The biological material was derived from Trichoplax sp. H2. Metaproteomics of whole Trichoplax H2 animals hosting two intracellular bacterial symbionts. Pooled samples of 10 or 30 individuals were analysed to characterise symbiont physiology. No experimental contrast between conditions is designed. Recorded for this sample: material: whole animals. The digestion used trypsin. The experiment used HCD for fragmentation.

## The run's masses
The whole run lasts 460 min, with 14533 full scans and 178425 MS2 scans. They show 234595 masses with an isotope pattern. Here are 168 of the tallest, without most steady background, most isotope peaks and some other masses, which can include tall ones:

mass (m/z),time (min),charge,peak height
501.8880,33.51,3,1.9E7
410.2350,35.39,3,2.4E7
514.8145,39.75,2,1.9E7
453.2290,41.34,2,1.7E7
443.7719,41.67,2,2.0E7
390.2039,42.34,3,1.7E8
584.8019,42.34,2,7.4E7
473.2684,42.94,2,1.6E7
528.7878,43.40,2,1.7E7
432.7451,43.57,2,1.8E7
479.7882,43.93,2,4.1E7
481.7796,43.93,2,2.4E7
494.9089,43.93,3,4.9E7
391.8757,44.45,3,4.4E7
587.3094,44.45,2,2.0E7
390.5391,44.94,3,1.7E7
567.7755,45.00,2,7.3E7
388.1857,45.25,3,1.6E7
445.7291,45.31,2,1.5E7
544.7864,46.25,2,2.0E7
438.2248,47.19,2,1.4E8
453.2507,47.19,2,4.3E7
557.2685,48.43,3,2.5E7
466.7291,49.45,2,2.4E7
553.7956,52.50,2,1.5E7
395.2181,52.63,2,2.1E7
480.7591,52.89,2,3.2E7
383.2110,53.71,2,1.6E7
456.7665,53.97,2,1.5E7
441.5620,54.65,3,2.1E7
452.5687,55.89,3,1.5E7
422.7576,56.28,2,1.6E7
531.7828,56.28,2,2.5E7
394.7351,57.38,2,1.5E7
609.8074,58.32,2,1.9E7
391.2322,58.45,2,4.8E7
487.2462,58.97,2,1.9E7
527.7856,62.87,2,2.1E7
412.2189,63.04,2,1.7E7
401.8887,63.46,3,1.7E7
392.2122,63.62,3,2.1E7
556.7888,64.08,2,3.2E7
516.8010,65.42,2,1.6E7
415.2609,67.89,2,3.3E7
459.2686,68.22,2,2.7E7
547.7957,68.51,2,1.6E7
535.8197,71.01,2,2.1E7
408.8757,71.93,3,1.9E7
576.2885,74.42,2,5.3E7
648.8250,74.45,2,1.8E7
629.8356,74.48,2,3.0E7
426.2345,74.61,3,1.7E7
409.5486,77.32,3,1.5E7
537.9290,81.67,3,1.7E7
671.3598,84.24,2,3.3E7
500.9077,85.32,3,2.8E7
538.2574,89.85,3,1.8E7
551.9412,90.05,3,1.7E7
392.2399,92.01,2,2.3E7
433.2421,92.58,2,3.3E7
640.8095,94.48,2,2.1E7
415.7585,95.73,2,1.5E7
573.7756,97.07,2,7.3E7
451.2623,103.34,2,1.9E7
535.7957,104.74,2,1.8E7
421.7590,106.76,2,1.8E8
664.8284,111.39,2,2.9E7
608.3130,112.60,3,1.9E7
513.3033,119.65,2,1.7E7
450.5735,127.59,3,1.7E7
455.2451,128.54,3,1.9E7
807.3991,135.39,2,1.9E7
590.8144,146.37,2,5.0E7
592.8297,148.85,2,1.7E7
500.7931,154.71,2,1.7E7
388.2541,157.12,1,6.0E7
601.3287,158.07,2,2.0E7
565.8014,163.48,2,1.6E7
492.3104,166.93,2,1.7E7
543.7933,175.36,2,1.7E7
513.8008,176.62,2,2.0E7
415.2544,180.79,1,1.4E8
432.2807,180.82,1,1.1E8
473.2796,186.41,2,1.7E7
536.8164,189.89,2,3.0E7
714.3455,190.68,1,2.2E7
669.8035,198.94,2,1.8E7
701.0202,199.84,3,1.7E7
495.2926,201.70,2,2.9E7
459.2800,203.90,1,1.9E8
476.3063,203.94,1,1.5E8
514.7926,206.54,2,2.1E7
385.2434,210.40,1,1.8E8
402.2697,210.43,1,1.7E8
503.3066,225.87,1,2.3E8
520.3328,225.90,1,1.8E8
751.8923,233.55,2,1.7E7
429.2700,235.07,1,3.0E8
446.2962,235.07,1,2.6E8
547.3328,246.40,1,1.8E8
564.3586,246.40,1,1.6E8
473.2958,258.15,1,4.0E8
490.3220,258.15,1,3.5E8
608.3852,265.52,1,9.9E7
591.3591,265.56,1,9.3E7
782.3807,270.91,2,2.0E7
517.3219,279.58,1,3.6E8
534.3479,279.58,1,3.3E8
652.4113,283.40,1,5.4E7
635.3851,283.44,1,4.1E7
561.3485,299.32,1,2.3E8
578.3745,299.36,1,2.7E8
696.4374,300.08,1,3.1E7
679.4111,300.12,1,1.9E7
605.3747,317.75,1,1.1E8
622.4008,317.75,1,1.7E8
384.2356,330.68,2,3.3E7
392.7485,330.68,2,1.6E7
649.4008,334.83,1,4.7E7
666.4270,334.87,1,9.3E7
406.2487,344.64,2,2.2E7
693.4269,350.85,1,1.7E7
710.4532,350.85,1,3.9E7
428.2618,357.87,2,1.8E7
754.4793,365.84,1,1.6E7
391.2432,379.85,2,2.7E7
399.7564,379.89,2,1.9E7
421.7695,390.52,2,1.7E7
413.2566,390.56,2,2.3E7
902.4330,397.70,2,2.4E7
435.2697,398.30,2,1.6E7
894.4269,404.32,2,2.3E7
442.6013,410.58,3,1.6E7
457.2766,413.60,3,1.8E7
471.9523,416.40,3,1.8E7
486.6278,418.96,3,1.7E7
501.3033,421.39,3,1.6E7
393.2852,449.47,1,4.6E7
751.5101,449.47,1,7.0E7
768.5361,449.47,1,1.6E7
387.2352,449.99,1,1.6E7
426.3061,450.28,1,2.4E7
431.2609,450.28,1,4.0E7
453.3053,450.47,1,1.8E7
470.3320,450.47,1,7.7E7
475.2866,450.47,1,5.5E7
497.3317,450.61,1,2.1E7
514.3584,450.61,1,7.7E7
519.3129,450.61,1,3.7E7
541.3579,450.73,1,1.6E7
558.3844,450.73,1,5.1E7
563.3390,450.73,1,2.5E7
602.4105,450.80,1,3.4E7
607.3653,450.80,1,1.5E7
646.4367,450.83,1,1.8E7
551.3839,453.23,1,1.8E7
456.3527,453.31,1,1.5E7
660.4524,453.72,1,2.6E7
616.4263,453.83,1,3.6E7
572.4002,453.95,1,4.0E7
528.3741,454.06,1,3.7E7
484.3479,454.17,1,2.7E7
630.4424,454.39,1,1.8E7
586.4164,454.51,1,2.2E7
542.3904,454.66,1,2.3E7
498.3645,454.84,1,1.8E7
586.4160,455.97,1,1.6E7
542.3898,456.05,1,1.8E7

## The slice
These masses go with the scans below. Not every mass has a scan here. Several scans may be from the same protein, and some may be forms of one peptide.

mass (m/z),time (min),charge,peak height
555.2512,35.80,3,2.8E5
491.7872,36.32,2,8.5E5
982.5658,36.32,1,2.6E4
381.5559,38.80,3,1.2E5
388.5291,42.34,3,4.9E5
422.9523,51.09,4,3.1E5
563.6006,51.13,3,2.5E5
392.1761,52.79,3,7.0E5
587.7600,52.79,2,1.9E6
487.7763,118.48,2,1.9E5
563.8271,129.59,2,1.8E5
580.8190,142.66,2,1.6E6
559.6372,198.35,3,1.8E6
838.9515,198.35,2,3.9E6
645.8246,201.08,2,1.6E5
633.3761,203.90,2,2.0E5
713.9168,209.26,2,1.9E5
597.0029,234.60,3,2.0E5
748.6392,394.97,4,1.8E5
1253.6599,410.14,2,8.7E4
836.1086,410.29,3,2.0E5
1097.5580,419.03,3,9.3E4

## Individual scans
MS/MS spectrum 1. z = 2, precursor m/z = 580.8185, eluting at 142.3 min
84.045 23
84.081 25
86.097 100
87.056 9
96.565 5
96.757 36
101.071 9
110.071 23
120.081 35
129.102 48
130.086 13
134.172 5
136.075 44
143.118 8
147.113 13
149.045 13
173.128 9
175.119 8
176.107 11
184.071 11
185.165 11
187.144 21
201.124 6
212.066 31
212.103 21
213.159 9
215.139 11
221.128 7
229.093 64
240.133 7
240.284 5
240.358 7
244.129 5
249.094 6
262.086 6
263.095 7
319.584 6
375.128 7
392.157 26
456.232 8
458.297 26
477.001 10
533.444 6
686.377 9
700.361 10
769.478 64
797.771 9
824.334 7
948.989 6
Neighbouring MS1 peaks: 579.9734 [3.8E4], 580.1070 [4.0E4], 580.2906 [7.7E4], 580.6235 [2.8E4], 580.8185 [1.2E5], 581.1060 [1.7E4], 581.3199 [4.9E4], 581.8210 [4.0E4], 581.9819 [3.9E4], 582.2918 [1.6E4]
Call: not identified

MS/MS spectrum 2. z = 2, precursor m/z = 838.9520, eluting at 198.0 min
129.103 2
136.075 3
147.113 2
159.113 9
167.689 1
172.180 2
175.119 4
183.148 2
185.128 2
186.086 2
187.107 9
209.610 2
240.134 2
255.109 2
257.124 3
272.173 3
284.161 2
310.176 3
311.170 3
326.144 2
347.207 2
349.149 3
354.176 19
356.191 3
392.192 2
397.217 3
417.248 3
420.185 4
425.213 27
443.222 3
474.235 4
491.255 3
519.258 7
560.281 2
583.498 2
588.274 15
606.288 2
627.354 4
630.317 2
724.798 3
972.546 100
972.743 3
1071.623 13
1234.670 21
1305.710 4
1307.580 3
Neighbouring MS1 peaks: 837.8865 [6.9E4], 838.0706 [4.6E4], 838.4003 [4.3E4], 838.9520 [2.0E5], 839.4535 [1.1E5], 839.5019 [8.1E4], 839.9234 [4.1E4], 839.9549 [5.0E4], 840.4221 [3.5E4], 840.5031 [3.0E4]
Call: SVAGGAYVPSTVAAVTAR
Probability: 0.90
Close rivals: -
What each peak is:
ion	m/z
Y immonium	136.08
a2+	159.11
y1+	175.12
internal AGG	186.09
b2+	187.11
b3-H2O+	240.13
internal AGGA	257.12
internal VPS	284.16
y3+	347.21
internal GGAY	349.15
b5-H2O+	354.18
b6-H2O+	425.21
b6+	443.22
b7-H2O+	588.27
b7+	606.29
y10+	972.55
y11+	1071.62
y12+	1234.67
y13+	1305.71

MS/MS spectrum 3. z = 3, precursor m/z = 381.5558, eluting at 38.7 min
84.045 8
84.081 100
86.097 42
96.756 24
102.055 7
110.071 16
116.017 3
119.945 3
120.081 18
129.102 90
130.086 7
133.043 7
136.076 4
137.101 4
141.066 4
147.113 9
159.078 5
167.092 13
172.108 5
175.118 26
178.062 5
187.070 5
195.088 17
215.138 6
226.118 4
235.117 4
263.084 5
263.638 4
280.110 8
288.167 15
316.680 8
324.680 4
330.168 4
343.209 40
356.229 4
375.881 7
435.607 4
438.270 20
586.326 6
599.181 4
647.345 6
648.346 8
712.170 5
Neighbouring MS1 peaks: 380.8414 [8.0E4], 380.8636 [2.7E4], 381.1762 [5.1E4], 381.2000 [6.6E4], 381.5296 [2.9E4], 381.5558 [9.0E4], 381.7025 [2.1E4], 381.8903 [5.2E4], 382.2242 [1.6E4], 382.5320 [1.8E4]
Call: KEISVDKPAR
Probability: 0.85
Close rivals: -
What each peak is:
ion	m/z
E-H2O immonium	84.05
K-NH3 immonium	84.08
L/I immonium	86.10
E immonium	102.06
y3++	172.11
y1+	175.12
internal EIS	330.17
y3+	343.21
parent-NH3+++	375.88
y5+	586.33

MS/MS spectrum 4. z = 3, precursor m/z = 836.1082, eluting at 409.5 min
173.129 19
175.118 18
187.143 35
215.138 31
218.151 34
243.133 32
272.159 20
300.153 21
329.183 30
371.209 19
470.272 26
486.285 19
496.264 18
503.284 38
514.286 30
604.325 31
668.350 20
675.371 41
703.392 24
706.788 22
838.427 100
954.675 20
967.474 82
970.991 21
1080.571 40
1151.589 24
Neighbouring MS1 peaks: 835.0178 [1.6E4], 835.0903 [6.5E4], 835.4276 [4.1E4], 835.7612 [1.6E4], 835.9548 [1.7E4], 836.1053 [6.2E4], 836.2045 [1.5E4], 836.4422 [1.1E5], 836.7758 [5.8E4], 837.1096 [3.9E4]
Call: TLEGLSLGPGPFVSALEYATGVEAK
Probability: 0.90
Close rivals: -
What each peak is:
ion	m/z
a2+	187.14
b2+	215.14
y2+	218.15
internal LE	243.13
internal SAL	272.16
internal LEG	300.15
y3-H2O+	329.18
y5+	503.28
b5+	514.29
y6+	604.33
y7+	675.37
y8+	838.43
y9+	967.47
y10+	1080.57
y11+	1151.59

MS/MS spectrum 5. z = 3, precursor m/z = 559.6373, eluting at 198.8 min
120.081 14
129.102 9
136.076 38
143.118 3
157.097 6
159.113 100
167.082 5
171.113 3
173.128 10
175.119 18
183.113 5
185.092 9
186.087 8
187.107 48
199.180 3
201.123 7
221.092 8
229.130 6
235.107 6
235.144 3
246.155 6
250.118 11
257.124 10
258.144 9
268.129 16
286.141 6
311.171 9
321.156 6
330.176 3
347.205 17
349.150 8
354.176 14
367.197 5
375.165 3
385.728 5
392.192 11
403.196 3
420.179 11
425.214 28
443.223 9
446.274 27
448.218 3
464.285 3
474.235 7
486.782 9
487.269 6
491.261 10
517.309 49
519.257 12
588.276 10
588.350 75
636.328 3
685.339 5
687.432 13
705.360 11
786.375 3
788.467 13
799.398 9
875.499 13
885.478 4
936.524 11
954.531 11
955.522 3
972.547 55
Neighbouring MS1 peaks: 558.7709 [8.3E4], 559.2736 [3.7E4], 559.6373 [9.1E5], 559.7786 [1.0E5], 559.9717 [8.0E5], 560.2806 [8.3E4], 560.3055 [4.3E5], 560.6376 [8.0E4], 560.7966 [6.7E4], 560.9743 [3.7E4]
Same neutral mass as scan 2, in a different charge state. The peaks in common include that scan's b2+, b6+, y1+, y3+ and y10+.
Call: SVAGGAYVPSTVAAVTAR
Probability: 0.99
Close rivals: -
What each peak is:
ion	m/z
Y immonium	136.08
internal VA-CO	143.12
internal PS-CO	157.10
a2+	159.11
internal PS-H2O	167.08
internal VA	171.11
internal TV-CO	173.13
y1+	175.12
internal TV-H2O	183.11
internal PS	185.09
internal AGG	186.09
b2+	187.11
internal TV	201.12
y2-NH3+	229.13
internal AY	235.11
y2+	246.16
internal AGGA	257.12
b3+	258.14
internal PST-H2O	268.13
internal PST	286.14
y3-NH3+	330.18
y3+	347.21
internal GGAY	349.15
b5-H2O+	354.18
y8-H2O++	385.73
b6-H2O+	425.21
b6+	443.22
y4+	446.27
y10++	486.78
y5+	517.31
b7-H2O+	588.28
y6+	588.35
b8+	705.36
y8+	788.47
y9+	875.50
y10-H2O+	954.53
y10-NH3+	955.52
y10+	972.55

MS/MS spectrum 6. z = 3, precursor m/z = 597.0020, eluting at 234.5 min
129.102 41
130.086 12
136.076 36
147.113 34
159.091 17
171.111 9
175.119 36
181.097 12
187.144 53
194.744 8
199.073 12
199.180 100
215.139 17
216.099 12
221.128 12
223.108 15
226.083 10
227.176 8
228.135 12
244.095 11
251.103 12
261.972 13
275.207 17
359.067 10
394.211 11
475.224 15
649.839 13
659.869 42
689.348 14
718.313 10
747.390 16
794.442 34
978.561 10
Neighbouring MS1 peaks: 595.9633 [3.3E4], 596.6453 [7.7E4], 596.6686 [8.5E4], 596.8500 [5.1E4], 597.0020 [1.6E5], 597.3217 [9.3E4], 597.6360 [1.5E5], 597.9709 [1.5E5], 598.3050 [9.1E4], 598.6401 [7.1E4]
Call: unknown

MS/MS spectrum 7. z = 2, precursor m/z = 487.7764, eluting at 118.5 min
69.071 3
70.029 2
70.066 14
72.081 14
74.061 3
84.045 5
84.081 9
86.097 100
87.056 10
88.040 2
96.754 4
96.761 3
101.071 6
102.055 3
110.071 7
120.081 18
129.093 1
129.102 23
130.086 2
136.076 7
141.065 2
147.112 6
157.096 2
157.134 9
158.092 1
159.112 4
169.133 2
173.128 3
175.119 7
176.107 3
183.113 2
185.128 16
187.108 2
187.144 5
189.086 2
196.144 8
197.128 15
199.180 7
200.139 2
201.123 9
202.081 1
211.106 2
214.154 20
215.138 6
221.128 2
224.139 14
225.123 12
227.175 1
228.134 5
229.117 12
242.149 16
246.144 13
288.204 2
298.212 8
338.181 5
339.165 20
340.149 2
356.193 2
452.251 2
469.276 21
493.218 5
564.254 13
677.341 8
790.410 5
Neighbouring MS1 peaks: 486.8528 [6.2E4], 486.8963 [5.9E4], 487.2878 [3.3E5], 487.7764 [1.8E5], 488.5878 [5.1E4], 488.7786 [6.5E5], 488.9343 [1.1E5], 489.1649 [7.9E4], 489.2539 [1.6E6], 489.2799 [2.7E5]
Call: IAIIAASC[Carbamidomethyl]R
Probability: 0.99
Close rivals: -
What each peak is:
ion	m/z
L/I immonium	86.10
a2+	157.13
y1-NH3+	158.09
y1+	175.12
b2+	185.13
b3+	298.21
y4+	493.22
y5+	564.25
y6+	677.34

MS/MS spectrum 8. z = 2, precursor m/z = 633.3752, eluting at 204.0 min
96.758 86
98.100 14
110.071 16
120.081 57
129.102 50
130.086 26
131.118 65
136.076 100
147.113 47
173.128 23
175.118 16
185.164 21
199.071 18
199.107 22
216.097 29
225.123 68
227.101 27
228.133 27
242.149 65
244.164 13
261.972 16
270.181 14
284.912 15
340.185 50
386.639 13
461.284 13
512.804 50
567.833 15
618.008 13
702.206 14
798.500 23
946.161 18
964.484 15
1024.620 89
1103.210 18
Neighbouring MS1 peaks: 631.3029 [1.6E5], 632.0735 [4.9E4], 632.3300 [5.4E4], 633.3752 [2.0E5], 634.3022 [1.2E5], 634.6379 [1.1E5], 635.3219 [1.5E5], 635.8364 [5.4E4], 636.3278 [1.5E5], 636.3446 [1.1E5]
Call: IQPELITLNPK
Probability: 0.90
Close rivals: -
What each peak is:
ion	m/z
y1-H2O+	129.10
y1-NH3+	130.09
y1+	147.11
b2-NH3+	225.12
b2+	242.15
y2+	244.16
internal PEL	340.19
y9++	512.80
y10-H2O++	567.83
y7+	798.50

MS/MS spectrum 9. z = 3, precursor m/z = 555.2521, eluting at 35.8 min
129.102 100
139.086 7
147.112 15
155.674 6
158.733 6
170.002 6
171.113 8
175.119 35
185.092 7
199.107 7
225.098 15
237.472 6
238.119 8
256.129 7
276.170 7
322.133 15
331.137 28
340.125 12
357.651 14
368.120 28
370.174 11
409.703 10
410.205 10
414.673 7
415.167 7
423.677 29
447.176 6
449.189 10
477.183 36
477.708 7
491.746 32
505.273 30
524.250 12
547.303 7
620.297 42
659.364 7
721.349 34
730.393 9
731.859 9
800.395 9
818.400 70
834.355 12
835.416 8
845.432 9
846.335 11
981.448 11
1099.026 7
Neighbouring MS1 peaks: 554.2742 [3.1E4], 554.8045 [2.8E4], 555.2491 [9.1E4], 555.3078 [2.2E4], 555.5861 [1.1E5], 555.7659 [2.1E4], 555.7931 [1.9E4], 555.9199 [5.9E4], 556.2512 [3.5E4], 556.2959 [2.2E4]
Call: HSDHPSANPTDSTAAR
Probability: 0.99
Close rivals: -
What each peak is:
ion	m/z
internal PT-CO	171.11
y1+	175.12
internal PS	185.09
internal PT	199.11
b2+	225.10
internal PSA-H2O	238.12
internal PSA	256.13
b6-H2O++	322.13
b6++	331.14
b3+	340.13
b7-H2O++	357.65
internal PSAN	370.17
y8++	409.70
y8++ 13C	410.21
b8-H2O++	414.67
b8-NH3++	415.17
b8++	423.68
a4+	449.19
b4+	477.18
y5+	505.27
y6+	620.30
y7+	721.35
y8-H2O+	800.40
y8+	818.40

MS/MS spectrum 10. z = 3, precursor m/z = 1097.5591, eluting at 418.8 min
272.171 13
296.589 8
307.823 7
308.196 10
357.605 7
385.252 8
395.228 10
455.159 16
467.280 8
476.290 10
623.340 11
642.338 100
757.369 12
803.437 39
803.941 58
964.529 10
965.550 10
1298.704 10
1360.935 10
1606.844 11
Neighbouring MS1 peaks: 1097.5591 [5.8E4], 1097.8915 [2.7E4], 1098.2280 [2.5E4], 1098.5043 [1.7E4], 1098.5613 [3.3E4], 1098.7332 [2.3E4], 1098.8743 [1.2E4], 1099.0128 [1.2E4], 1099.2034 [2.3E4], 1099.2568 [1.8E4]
Call: DLEGIVNELQSEEDLPPISVELIDPC[Carbamidomethyl]IPR picked at isotope +1
Probability: 0.60
Close rivals: -
What each peak is:
ion	m/z
y2+	272.17
internal LPP	308.20
y3+	385.25
internal PPIS	395.23
internal PPISVE	623.34
y5+	642.34
y6+	757.37
y14++	803.44
y14++ 13C	803.94

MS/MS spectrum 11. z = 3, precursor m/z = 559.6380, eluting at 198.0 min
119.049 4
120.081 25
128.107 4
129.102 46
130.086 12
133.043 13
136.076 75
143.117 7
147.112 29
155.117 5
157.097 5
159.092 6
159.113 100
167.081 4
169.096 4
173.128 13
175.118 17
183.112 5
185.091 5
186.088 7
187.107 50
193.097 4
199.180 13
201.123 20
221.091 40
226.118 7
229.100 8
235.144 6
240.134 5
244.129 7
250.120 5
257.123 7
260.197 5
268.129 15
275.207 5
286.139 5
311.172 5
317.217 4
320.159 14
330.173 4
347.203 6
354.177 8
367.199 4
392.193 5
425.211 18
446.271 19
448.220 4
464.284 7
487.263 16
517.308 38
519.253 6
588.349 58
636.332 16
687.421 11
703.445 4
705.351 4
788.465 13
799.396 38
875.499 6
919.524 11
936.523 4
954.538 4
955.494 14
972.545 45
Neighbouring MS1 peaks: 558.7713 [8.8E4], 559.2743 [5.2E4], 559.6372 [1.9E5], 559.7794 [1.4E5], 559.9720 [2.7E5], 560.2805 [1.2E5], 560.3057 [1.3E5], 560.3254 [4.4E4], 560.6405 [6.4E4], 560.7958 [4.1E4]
The same precursor as scan 5. The peaks in common include that scan's y1+, y3+, y4+, y5+, y6+, y8+, y9+ and y10+.
Call: SVAGGAYVPSTVAAVTAR
Probability: 0.99
Close rivals: -
What each peak is:
ion	m/z
Y immonium	136.08
internal PS-CO	157.10
a2+	159.11
internal PS-H2O	167.08
b2-H2O+	169.10
internal TV-CO	173.13
y1+	175.12
internal TV-H2O	183.11
internal PS	185.09
internal AGG	186.09
b2+	187.11
internal TV	201.12
b3-H2O+	240.13
internal AGGA	257.12
internal PST-H2O	268.13
internal PST	286.14
y3-NH3+	330.17
y3+	347.20
b5-H2O+	354.18
b6-H2O+	425.21
y4+	446.27
y5+	517.31
y6+	588.35
y7+	687.42
b8+	705.35
y8+	788.47
y9+	875.50
y10-H2O+	954.54
y10+	972.55

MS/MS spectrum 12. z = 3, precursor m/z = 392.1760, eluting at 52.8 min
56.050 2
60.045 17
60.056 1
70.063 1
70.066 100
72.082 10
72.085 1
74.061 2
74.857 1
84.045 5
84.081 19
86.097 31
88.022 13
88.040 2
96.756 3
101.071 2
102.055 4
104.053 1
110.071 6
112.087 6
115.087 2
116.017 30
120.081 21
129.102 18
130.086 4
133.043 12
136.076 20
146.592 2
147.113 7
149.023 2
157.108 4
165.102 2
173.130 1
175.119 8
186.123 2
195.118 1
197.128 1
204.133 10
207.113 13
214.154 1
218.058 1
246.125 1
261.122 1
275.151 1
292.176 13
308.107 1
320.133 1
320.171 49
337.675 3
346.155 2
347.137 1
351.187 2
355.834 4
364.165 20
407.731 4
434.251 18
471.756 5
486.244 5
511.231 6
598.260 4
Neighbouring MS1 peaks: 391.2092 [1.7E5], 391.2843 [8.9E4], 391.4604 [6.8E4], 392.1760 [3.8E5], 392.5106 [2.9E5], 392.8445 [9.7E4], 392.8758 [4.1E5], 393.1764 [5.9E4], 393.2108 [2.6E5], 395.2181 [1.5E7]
Call: RYPC[Carbamidomethyl]SFC[Carbamidomethyl]GK
Probability: 0.99
Close rivals: -
What each peak is:
ion	m/z
S immonium	60.05
P immonium	70.07
y1++	74.06
K-NH3 immonium	84.08
R-NH3 immonium	112.09
F immonium	120.08
y1-H2O+	129.10
y1-NH3+	130.09
C(cam) immonium	133.04
Y immonium	136.08
y1+	147.11
y2-H2O+	186.12
y2+	204.13
internal C[Carbamidomethyl]G	218.06
internal YP	261.12
a2+	292.18
internal FC[Carbamidomethyl]	308.11
b2+	320.17
y3-H2O+	346.16
y3-NH3+	347.14
y3+	364.17
y4+	511.23
y5+	598.26

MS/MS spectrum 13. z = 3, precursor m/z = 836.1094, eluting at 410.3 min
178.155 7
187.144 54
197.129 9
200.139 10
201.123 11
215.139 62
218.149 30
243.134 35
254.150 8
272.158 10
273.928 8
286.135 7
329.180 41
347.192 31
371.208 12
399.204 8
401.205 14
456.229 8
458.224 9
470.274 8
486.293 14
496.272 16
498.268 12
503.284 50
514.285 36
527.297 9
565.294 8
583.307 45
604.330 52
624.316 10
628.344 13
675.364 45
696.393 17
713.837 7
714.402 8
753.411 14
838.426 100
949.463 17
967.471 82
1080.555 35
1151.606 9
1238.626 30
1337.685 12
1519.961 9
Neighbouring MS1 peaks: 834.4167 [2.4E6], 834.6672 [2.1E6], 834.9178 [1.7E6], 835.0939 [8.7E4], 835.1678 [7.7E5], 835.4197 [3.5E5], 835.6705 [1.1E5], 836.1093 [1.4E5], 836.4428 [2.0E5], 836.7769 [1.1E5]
Same precursor as scan 4. Recurring here: that scan's b5+, y2+, y5+, y6+, y7+, y8+, y9+ and y10+.
Call: TLEGLSLGPGPFVSALEYATGVEAK
Probability: 0.99
Close rivals: -
What each peak is:
ion	m/z
a2+	187.14
b2-H2O+	197.13
y2-H2O+	200.14
y2-NH3+	201.12
b2+	215.14
y2+	218.15
internal LE	243.13
internal SAL-H2O	254.15
internal SAL	272.16
y3-H2O+	329.18
y3+	347.19
internal PGPF	399.20
b4+	401.21
a5+	486.29
b5-H2O+	496.27
internal PGPFV	498.27
y5+	503.28
b5+	514.29
b6-H2O+	583.31
y6+	604.33
y7+	675.36
b7-H2O+	696.39
b7+	714.40
b8-H2O+	753.41
y8+	838.43
y9-H2O+	949.46
y9+	967.47
y10+	1080.56
y12+	1238.63
y13+	1337.69

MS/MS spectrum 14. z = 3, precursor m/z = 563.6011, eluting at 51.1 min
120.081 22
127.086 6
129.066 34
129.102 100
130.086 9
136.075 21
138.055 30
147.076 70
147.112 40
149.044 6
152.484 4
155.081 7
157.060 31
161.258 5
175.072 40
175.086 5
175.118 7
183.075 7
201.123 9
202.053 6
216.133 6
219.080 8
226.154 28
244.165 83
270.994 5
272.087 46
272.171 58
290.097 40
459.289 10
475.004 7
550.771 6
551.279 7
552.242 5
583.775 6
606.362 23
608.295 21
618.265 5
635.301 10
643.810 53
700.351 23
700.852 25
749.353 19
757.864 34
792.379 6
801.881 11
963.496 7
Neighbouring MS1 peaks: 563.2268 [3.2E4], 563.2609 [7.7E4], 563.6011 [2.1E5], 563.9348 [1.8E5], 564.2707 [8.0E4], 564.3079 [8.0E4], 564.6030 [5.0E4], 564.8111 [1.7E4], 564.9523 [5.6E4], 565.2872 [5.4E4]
Call: SSDLADHDNQFSKPK
Probability: 0.99
Close rivals: -
What each peak is:
ion	m/z
F immonium	120.08
y1-H2O+	129.10
y1-NH3+	130.09
a2+	147.08
y1+	147.11
b2-H2O+	157.06
b2+	175.07
internal SK	216.13
y2-H2O+	226.15
y2+	244.17
b3-H2O+	272.09
b3+	290.10
y4+	459.29
y9++	550.77
y5+	606.36
y10++	608.30
y11-NH3++	635.30
y11++	643.81
y12++	700.35
y12++ 13C	700.85
y13-NH3++	749.35
y13++	757.86
y14-H2O++	792.38
y8+	963.50

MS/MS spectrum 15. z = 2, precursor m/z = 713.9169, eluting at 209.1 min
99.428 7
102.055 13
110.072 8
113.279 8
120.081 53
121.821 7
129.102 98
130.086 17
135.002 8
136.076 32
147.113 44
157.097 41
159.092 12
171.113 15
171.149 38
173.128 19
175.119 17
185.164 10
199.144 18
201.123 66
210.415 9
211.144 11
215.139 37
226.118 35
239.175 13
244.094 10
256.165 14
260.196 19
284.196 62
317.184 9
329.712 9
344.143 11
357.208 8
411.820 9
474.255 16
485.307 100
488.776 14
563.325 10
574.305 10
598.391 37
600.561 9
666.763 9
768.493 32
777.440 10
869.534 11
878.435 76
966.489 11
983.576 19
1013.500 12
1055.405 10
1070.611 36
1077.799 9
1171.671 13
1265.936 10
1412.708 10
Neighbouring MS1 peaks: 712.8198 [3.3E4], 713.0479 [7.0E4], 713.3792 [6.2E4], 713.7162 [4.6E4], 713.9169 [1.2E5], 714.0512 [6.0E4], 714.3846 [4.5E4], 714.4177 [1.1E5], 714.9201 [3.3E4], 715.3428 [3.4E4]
Call: GVVTSNTGILPQLK
Probability: 0.99
Close rivals: -
What each peak is:
ion	m/z
a2+	129.10
y1-NH3+	130.09
y1+	147.11
b2+	157.10
b3+	256.17
y2+	260.20
internal GIL	284.20
b4+	357.21
y4+	485.31
y5+	598.39
y7+	768.49
y8+	869.53
y9+	983.58
y10+	1070.61
y11+	1171.67

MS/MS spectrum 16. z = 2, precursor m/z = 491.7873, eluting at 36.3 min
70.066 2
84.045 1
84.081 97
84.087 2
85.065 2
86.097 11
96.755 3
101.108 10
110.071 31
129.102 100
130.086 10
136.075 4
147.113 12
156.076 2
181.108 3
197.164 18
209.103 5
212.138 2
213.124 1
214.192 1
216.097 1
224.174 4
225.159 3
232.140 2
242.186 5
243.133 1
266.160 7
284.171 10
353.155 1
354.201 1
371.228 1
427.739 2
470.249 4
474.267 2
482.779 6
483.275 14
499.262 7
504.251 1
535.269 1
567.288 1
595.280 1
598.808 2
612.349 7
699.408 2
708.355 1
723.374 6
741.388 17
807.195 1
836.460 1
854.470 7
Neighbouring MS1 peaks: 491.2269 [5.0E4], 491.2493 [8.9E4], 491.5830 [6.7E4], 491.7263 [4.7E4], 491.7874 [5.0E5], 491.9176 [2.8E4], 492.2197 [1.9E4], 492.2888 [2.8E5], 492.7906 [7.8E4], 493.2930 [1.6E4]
Call: KIEISQHK
Probability: 0.99
Close rivals: -
What each peak is:
ion	m/z
E-H2O immonium	84.05
K-NH3 immonium	84.08
L/I immonium	86.10
a1+	101.11
H immonium	110.07
y1-H2O+	129.10
y1-NH3+	130.09
y1+	147.11
a2+	214.19
b2-H2O+	224.17
b2-NH3+	225.16
b2+	242.19
y2-H2O+	266.16
y2+	284.17
internal SQH	353.16
b3-NH3+	354.20
b3+	371.23
y7++	427.74
parent-H2O++	482.78
parent-NH3++	483.28
y4+	499.26
y5+	612.35
b6+	699.41
y6-H2O+	723.37
y6+	741.39
b7+	836.46
y7+	854.47

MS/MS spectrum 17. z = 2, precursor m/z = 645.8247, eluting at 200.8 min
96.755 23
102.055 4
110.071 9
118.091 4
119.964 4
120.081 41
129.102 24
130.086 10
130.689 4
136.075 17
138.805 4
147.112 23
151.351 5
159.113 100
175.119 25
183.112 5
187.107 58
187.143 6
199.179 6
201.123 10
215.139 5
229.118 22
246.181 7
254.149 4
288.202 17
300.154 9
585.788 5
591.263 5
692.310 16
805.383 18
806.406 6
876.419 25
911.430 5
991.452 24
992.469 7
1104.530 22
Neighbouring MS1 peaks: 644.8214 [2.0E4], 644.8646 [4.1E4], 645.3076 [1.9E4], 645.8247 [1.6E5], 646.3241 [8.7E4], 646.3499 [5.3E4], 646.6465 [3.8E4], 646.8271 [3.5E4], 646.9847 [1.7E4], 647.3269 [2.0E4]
Call: SVIDALTDDDVK
Probability: 0.99
Close rivals: -
What each peak is:
ion	m/z
y1-H2O+	129.10
y1-NH3+	130.09
y1+	147.11
a2+	159.11
b2+	187.11
internal LT-CO	187.14
internal ID-CO	201.12
internal LT	215.14
internal ID	229.12
y2+	246.18
internal IDA	300.15
y5+	591.26
y6+	692.31
y7+	805.38
y8+	876.42
y9+	991.45
y10+	1104.53

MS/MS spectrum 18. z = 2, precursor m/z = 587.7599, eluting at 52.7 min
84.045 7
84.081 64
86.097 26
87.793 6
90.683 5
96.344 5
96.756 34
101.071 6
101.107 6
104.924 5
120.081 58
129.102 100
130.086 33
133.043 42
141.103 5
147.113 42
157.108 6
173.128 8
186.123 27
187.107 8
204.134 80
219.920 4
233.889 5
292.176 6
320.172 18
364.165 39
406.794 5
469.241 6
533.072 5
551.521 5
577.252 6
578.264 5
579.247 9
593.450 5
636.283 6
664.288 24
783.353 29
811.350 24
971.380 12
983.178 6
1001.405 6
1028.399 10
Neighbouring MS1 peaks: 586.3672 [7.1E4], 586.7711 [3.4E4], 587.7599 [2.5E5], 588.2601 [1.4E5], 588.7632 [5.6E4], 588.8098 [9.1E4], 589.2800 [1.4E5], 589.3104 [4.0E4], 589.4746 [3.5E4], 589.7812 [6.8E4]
Same neutral mass as scan 12, in a different charge state and at about the same time. Shared peaks include scan 12's b2+, y1+, y2+ and y3+.
Call: RYPC[Carbamidomethyl]SFC[Carbamidomethyl]GK
Probability: 0.99
Close rivals: -
What each peak is:
ion	m/z
K-NH3 immonium	84.08
K immonium	101.11
F immonium	120.08
y1-H2O+	129.10
y1-NH3+	130.09
C(cam) immonium	133.04
y1+	147.11
y2-H2O+	186.12
y2-NH3+	187.11
y2+	204.13
a2+	292.18
b2+	320.17
y3+	364.17
b4+	577.25
parent-NH3++	579.25
b5+	664.29
b6+	811.35
b7+	971.38
b8+	1028.40

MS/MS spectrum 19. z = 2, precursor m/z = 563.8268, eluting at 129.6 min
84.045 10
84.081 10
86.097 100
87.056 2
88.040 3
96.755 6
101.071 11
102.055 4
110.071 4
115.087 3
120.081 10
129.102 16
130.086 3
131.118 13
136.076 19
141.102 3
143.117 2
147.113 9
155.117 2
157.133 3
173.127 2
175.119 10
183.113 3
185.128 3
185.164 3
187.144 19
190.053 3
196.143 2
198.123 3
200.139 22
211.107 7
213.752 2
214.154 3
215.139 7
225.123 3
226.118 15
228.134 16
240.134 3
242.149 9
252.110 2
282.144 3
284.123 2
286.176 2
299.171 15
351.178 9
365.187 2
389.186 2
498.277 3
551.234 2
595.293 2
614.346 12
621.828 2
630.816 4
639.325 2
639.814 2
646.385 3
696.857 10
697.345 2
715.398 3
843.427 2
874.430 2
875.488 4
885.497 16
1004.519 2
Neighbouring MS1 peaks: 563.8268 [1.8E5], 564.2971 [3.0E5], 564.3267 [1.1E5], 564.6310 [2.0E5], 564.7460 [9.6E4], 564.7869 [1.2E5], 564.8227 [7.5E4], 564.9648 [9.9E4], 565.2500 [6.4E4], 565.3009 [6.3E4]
Call: IQGLTPEQIK
Probability: 0.99
Close rivals: -
What each peak is:
ion	m/z
E-H2O immonium	84.05
K-NH3 immonium	84.08
L/I immonium	86.10
Q immonium	101.07
E immonium	102.06
y1-H2O+	129.10
y1-NH3+	130.09
y1+	147.11
a2+	214.15
b2-NH3+	225.12
b2+	242.15
b3-NH3+	282.14
b3+	299.17
y9-H2O++	498.28
y5+	614.35
y6+	715.40
y8+	885.50

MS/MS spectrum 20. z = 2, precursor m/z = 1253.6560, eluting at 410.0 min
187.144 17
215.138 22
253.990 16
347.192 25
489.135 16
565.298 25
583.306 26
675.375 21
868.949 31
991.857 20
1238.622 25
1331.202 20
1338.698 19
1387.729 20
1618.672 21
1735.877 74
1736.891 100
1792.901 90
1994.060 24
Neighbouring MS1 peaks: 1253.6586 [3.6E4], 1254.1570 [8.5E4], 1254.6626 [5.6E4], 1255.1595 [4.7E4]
Same neutral mass as scan 13, at another charge and at about the same time. Shared peaks include scan 13's b2+, y3+, y7+ and y12+.
Call: TLEGLSLGPGPFVSALEYATGVEAK
Probability: 0.90
Close rivals: -
What each peak is:
ion	m/z
a2+	187.14
b2+	215.14
y3+	347.19
b6-H2O+	583.31
y7+	675.38
y12+	1238.62
y17+	1735.88
y17+ 13C	1736.89
y18+	1792.90

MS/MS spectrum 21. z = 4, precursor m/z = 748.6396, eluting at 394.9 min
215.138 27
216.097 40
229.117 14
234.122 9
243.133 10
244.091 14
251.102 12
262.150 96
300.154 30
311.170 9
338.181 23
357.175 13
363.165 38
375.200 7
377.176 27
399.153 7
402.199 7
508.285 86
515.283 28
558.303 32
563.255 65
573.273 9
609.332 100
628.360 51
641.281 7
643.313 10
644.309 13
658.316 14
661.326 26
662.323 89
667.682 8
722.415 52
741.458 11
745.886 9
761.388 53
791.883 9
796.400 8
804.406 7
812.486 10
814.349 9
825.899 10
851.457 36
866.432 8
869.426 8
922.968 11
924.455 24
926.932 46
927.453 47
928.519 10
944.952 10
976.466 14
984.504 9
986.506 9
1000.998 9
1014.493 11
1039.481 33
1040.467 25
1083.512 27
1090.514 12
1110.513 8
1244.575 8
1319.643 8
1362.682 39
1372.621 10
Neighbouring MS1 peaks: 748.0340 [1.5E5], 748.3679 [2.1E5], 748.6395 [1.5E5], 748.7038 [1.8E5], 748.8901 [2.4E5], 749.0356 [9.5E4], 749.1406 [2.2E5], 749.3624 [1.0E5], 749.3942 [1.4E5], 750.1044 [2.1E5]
Call: SKDALLLADLVDSC[Carbamidomethyl]KPGDEIEITGIYR
Probability: 0.99
Close rivals: -
What each peak is:
ion	m/z
internal DAL	300.15
y2+	338.18
b4+	402.20
y4+	508.29
b5+	515.28
y5+	609.33
b6+	628.36
y6+	722.42
b7+	741.46
y13++	745.89
b8+	812.49
y14++	825.90
y7+	851.46
y15++	869.43
y16++	926.93
y17++	976.47
b19++	1014.49
y19++	1090.51
y12+	1362.68

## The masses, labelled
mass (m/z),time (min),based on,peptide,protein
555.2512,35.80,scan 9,HSDHPSANPTDSTAAR,SAM domain-containing protein (B3S9L0)
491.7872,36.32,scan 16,KIEISQHK,Ribosomal protein L37a (B3RT83)
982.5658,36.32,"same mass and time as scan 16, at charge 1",KIEISQHK,Ribosomal protein L37a (B3RT83)
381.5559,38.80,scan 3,KEISVDKPAR,BING4 C-terminal domain-containing protein (B3RN80)
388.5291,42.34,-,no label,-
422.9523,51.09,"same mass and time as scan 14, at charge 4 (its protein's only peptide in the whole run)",SSDLADHDNQFSKPK,Suppressor of Ty 6 homolog (B3S561) (rests on one peptide)
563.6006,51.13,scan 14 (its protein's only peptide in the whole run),SSDLADHDNQFSKPK,Suppressor of Ty 6 homolog (B3S561) (rests on one peptide)
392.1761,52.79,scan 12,RYPC[Carbamidomethyl]SFC[Carbamidomethyl]GK,Ribosomal protein L37a (B3RT83)
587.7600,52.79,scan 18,RYPC[Carbamidomethyl]SFC[Carbamidomethyl]GK,Ribosomal protein L37a (B3RT83)
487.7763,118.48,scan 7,IAIIAASC[Carbamidomethyl]R,SAM domain-containing protein (B3S9L0)
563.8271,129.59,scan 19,IQGLTPEQIK,KATNA1
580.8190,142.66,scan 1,no label,-
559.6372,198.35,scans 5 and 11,SVAGGAYVPSTVAAVTAR,Ribosomal protein L37a (B3RT83)
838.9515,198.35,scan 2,SVAGGAYVPSTVAAVTAR,Ribosomal protein L37a (B3RT83)
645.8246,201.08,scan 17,SVIDALTDDDVK,DNA replication licensing factor MCM2 (B3RUX5)
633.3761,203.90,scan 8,IQPELITLNPK,BING4 C-terminal domain-containing protein (B3RN80)
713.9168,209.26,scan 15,GVVTSNTGILPQLK,DNA replication licensing factor MCM2 (B3RUX5)
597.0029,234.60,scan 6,no label,-
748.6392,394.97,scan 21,SKDALLLADLVDSC[Carbamidomethyl]KPGDEIEITGIYR,DNA replication licensing factor MCM2 (B3RUX5)
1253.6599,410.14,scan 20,TLEGLSLGPGPFVSALEYATGVEAK,Haloacid dehalogenase-like hydrolase domain-containing protein 2 (B3RU17)
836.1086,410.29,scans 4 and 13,TLEGLSLGPGPFVSALEYATGVEAK,Haloacid dehalogenase-like hydrolase domain-containing protein 2 (B3RU17)
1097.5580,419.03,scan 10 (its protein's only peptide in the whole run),DLEGIVNELQSEEDLPPISVELIDPC[Carbamidomethyl]IPR picked at isotope +1 (uncertain),"Suppressor of Ty 6 homolog (B3S561), if the peptide is right (rests on one peptide)"

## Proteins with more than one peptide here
- Scans 2, 5, 11, 12, 16 and 18: 3 peptides of Ribosomal protein L37a (TRIADDRAFT_35714, B3RT83, Trichoplax adhaerens). These scans cover residues 28-44 and 63-80 of its 92 residues.
- Scans 3 and 8: 2 peptides of BING4 C-terminal domain-containing protein (TRIADDRAFT_53071, B3RN80, Trichoplax adhaerens). These scans cover residues 378-388 and 395-404 of its 432 residues.
- Scans 7 and 9: 2 peptides of SAM domain-containing protein (TRIADDRAFT_60945, B3S9L0, Trichoplax adhaerens). These scans cover residues 53-61 and 128-143 of its 231 residues.
- Scans 15, 17 and 21: 3 peptides of DNA replication licensing factor MCM2 (TRIADDRAFT_63837, B3RUX5, Trichoplax adhaerens). These scans cover residues 304-317, 395-421 and 453-464 of its 904 residues.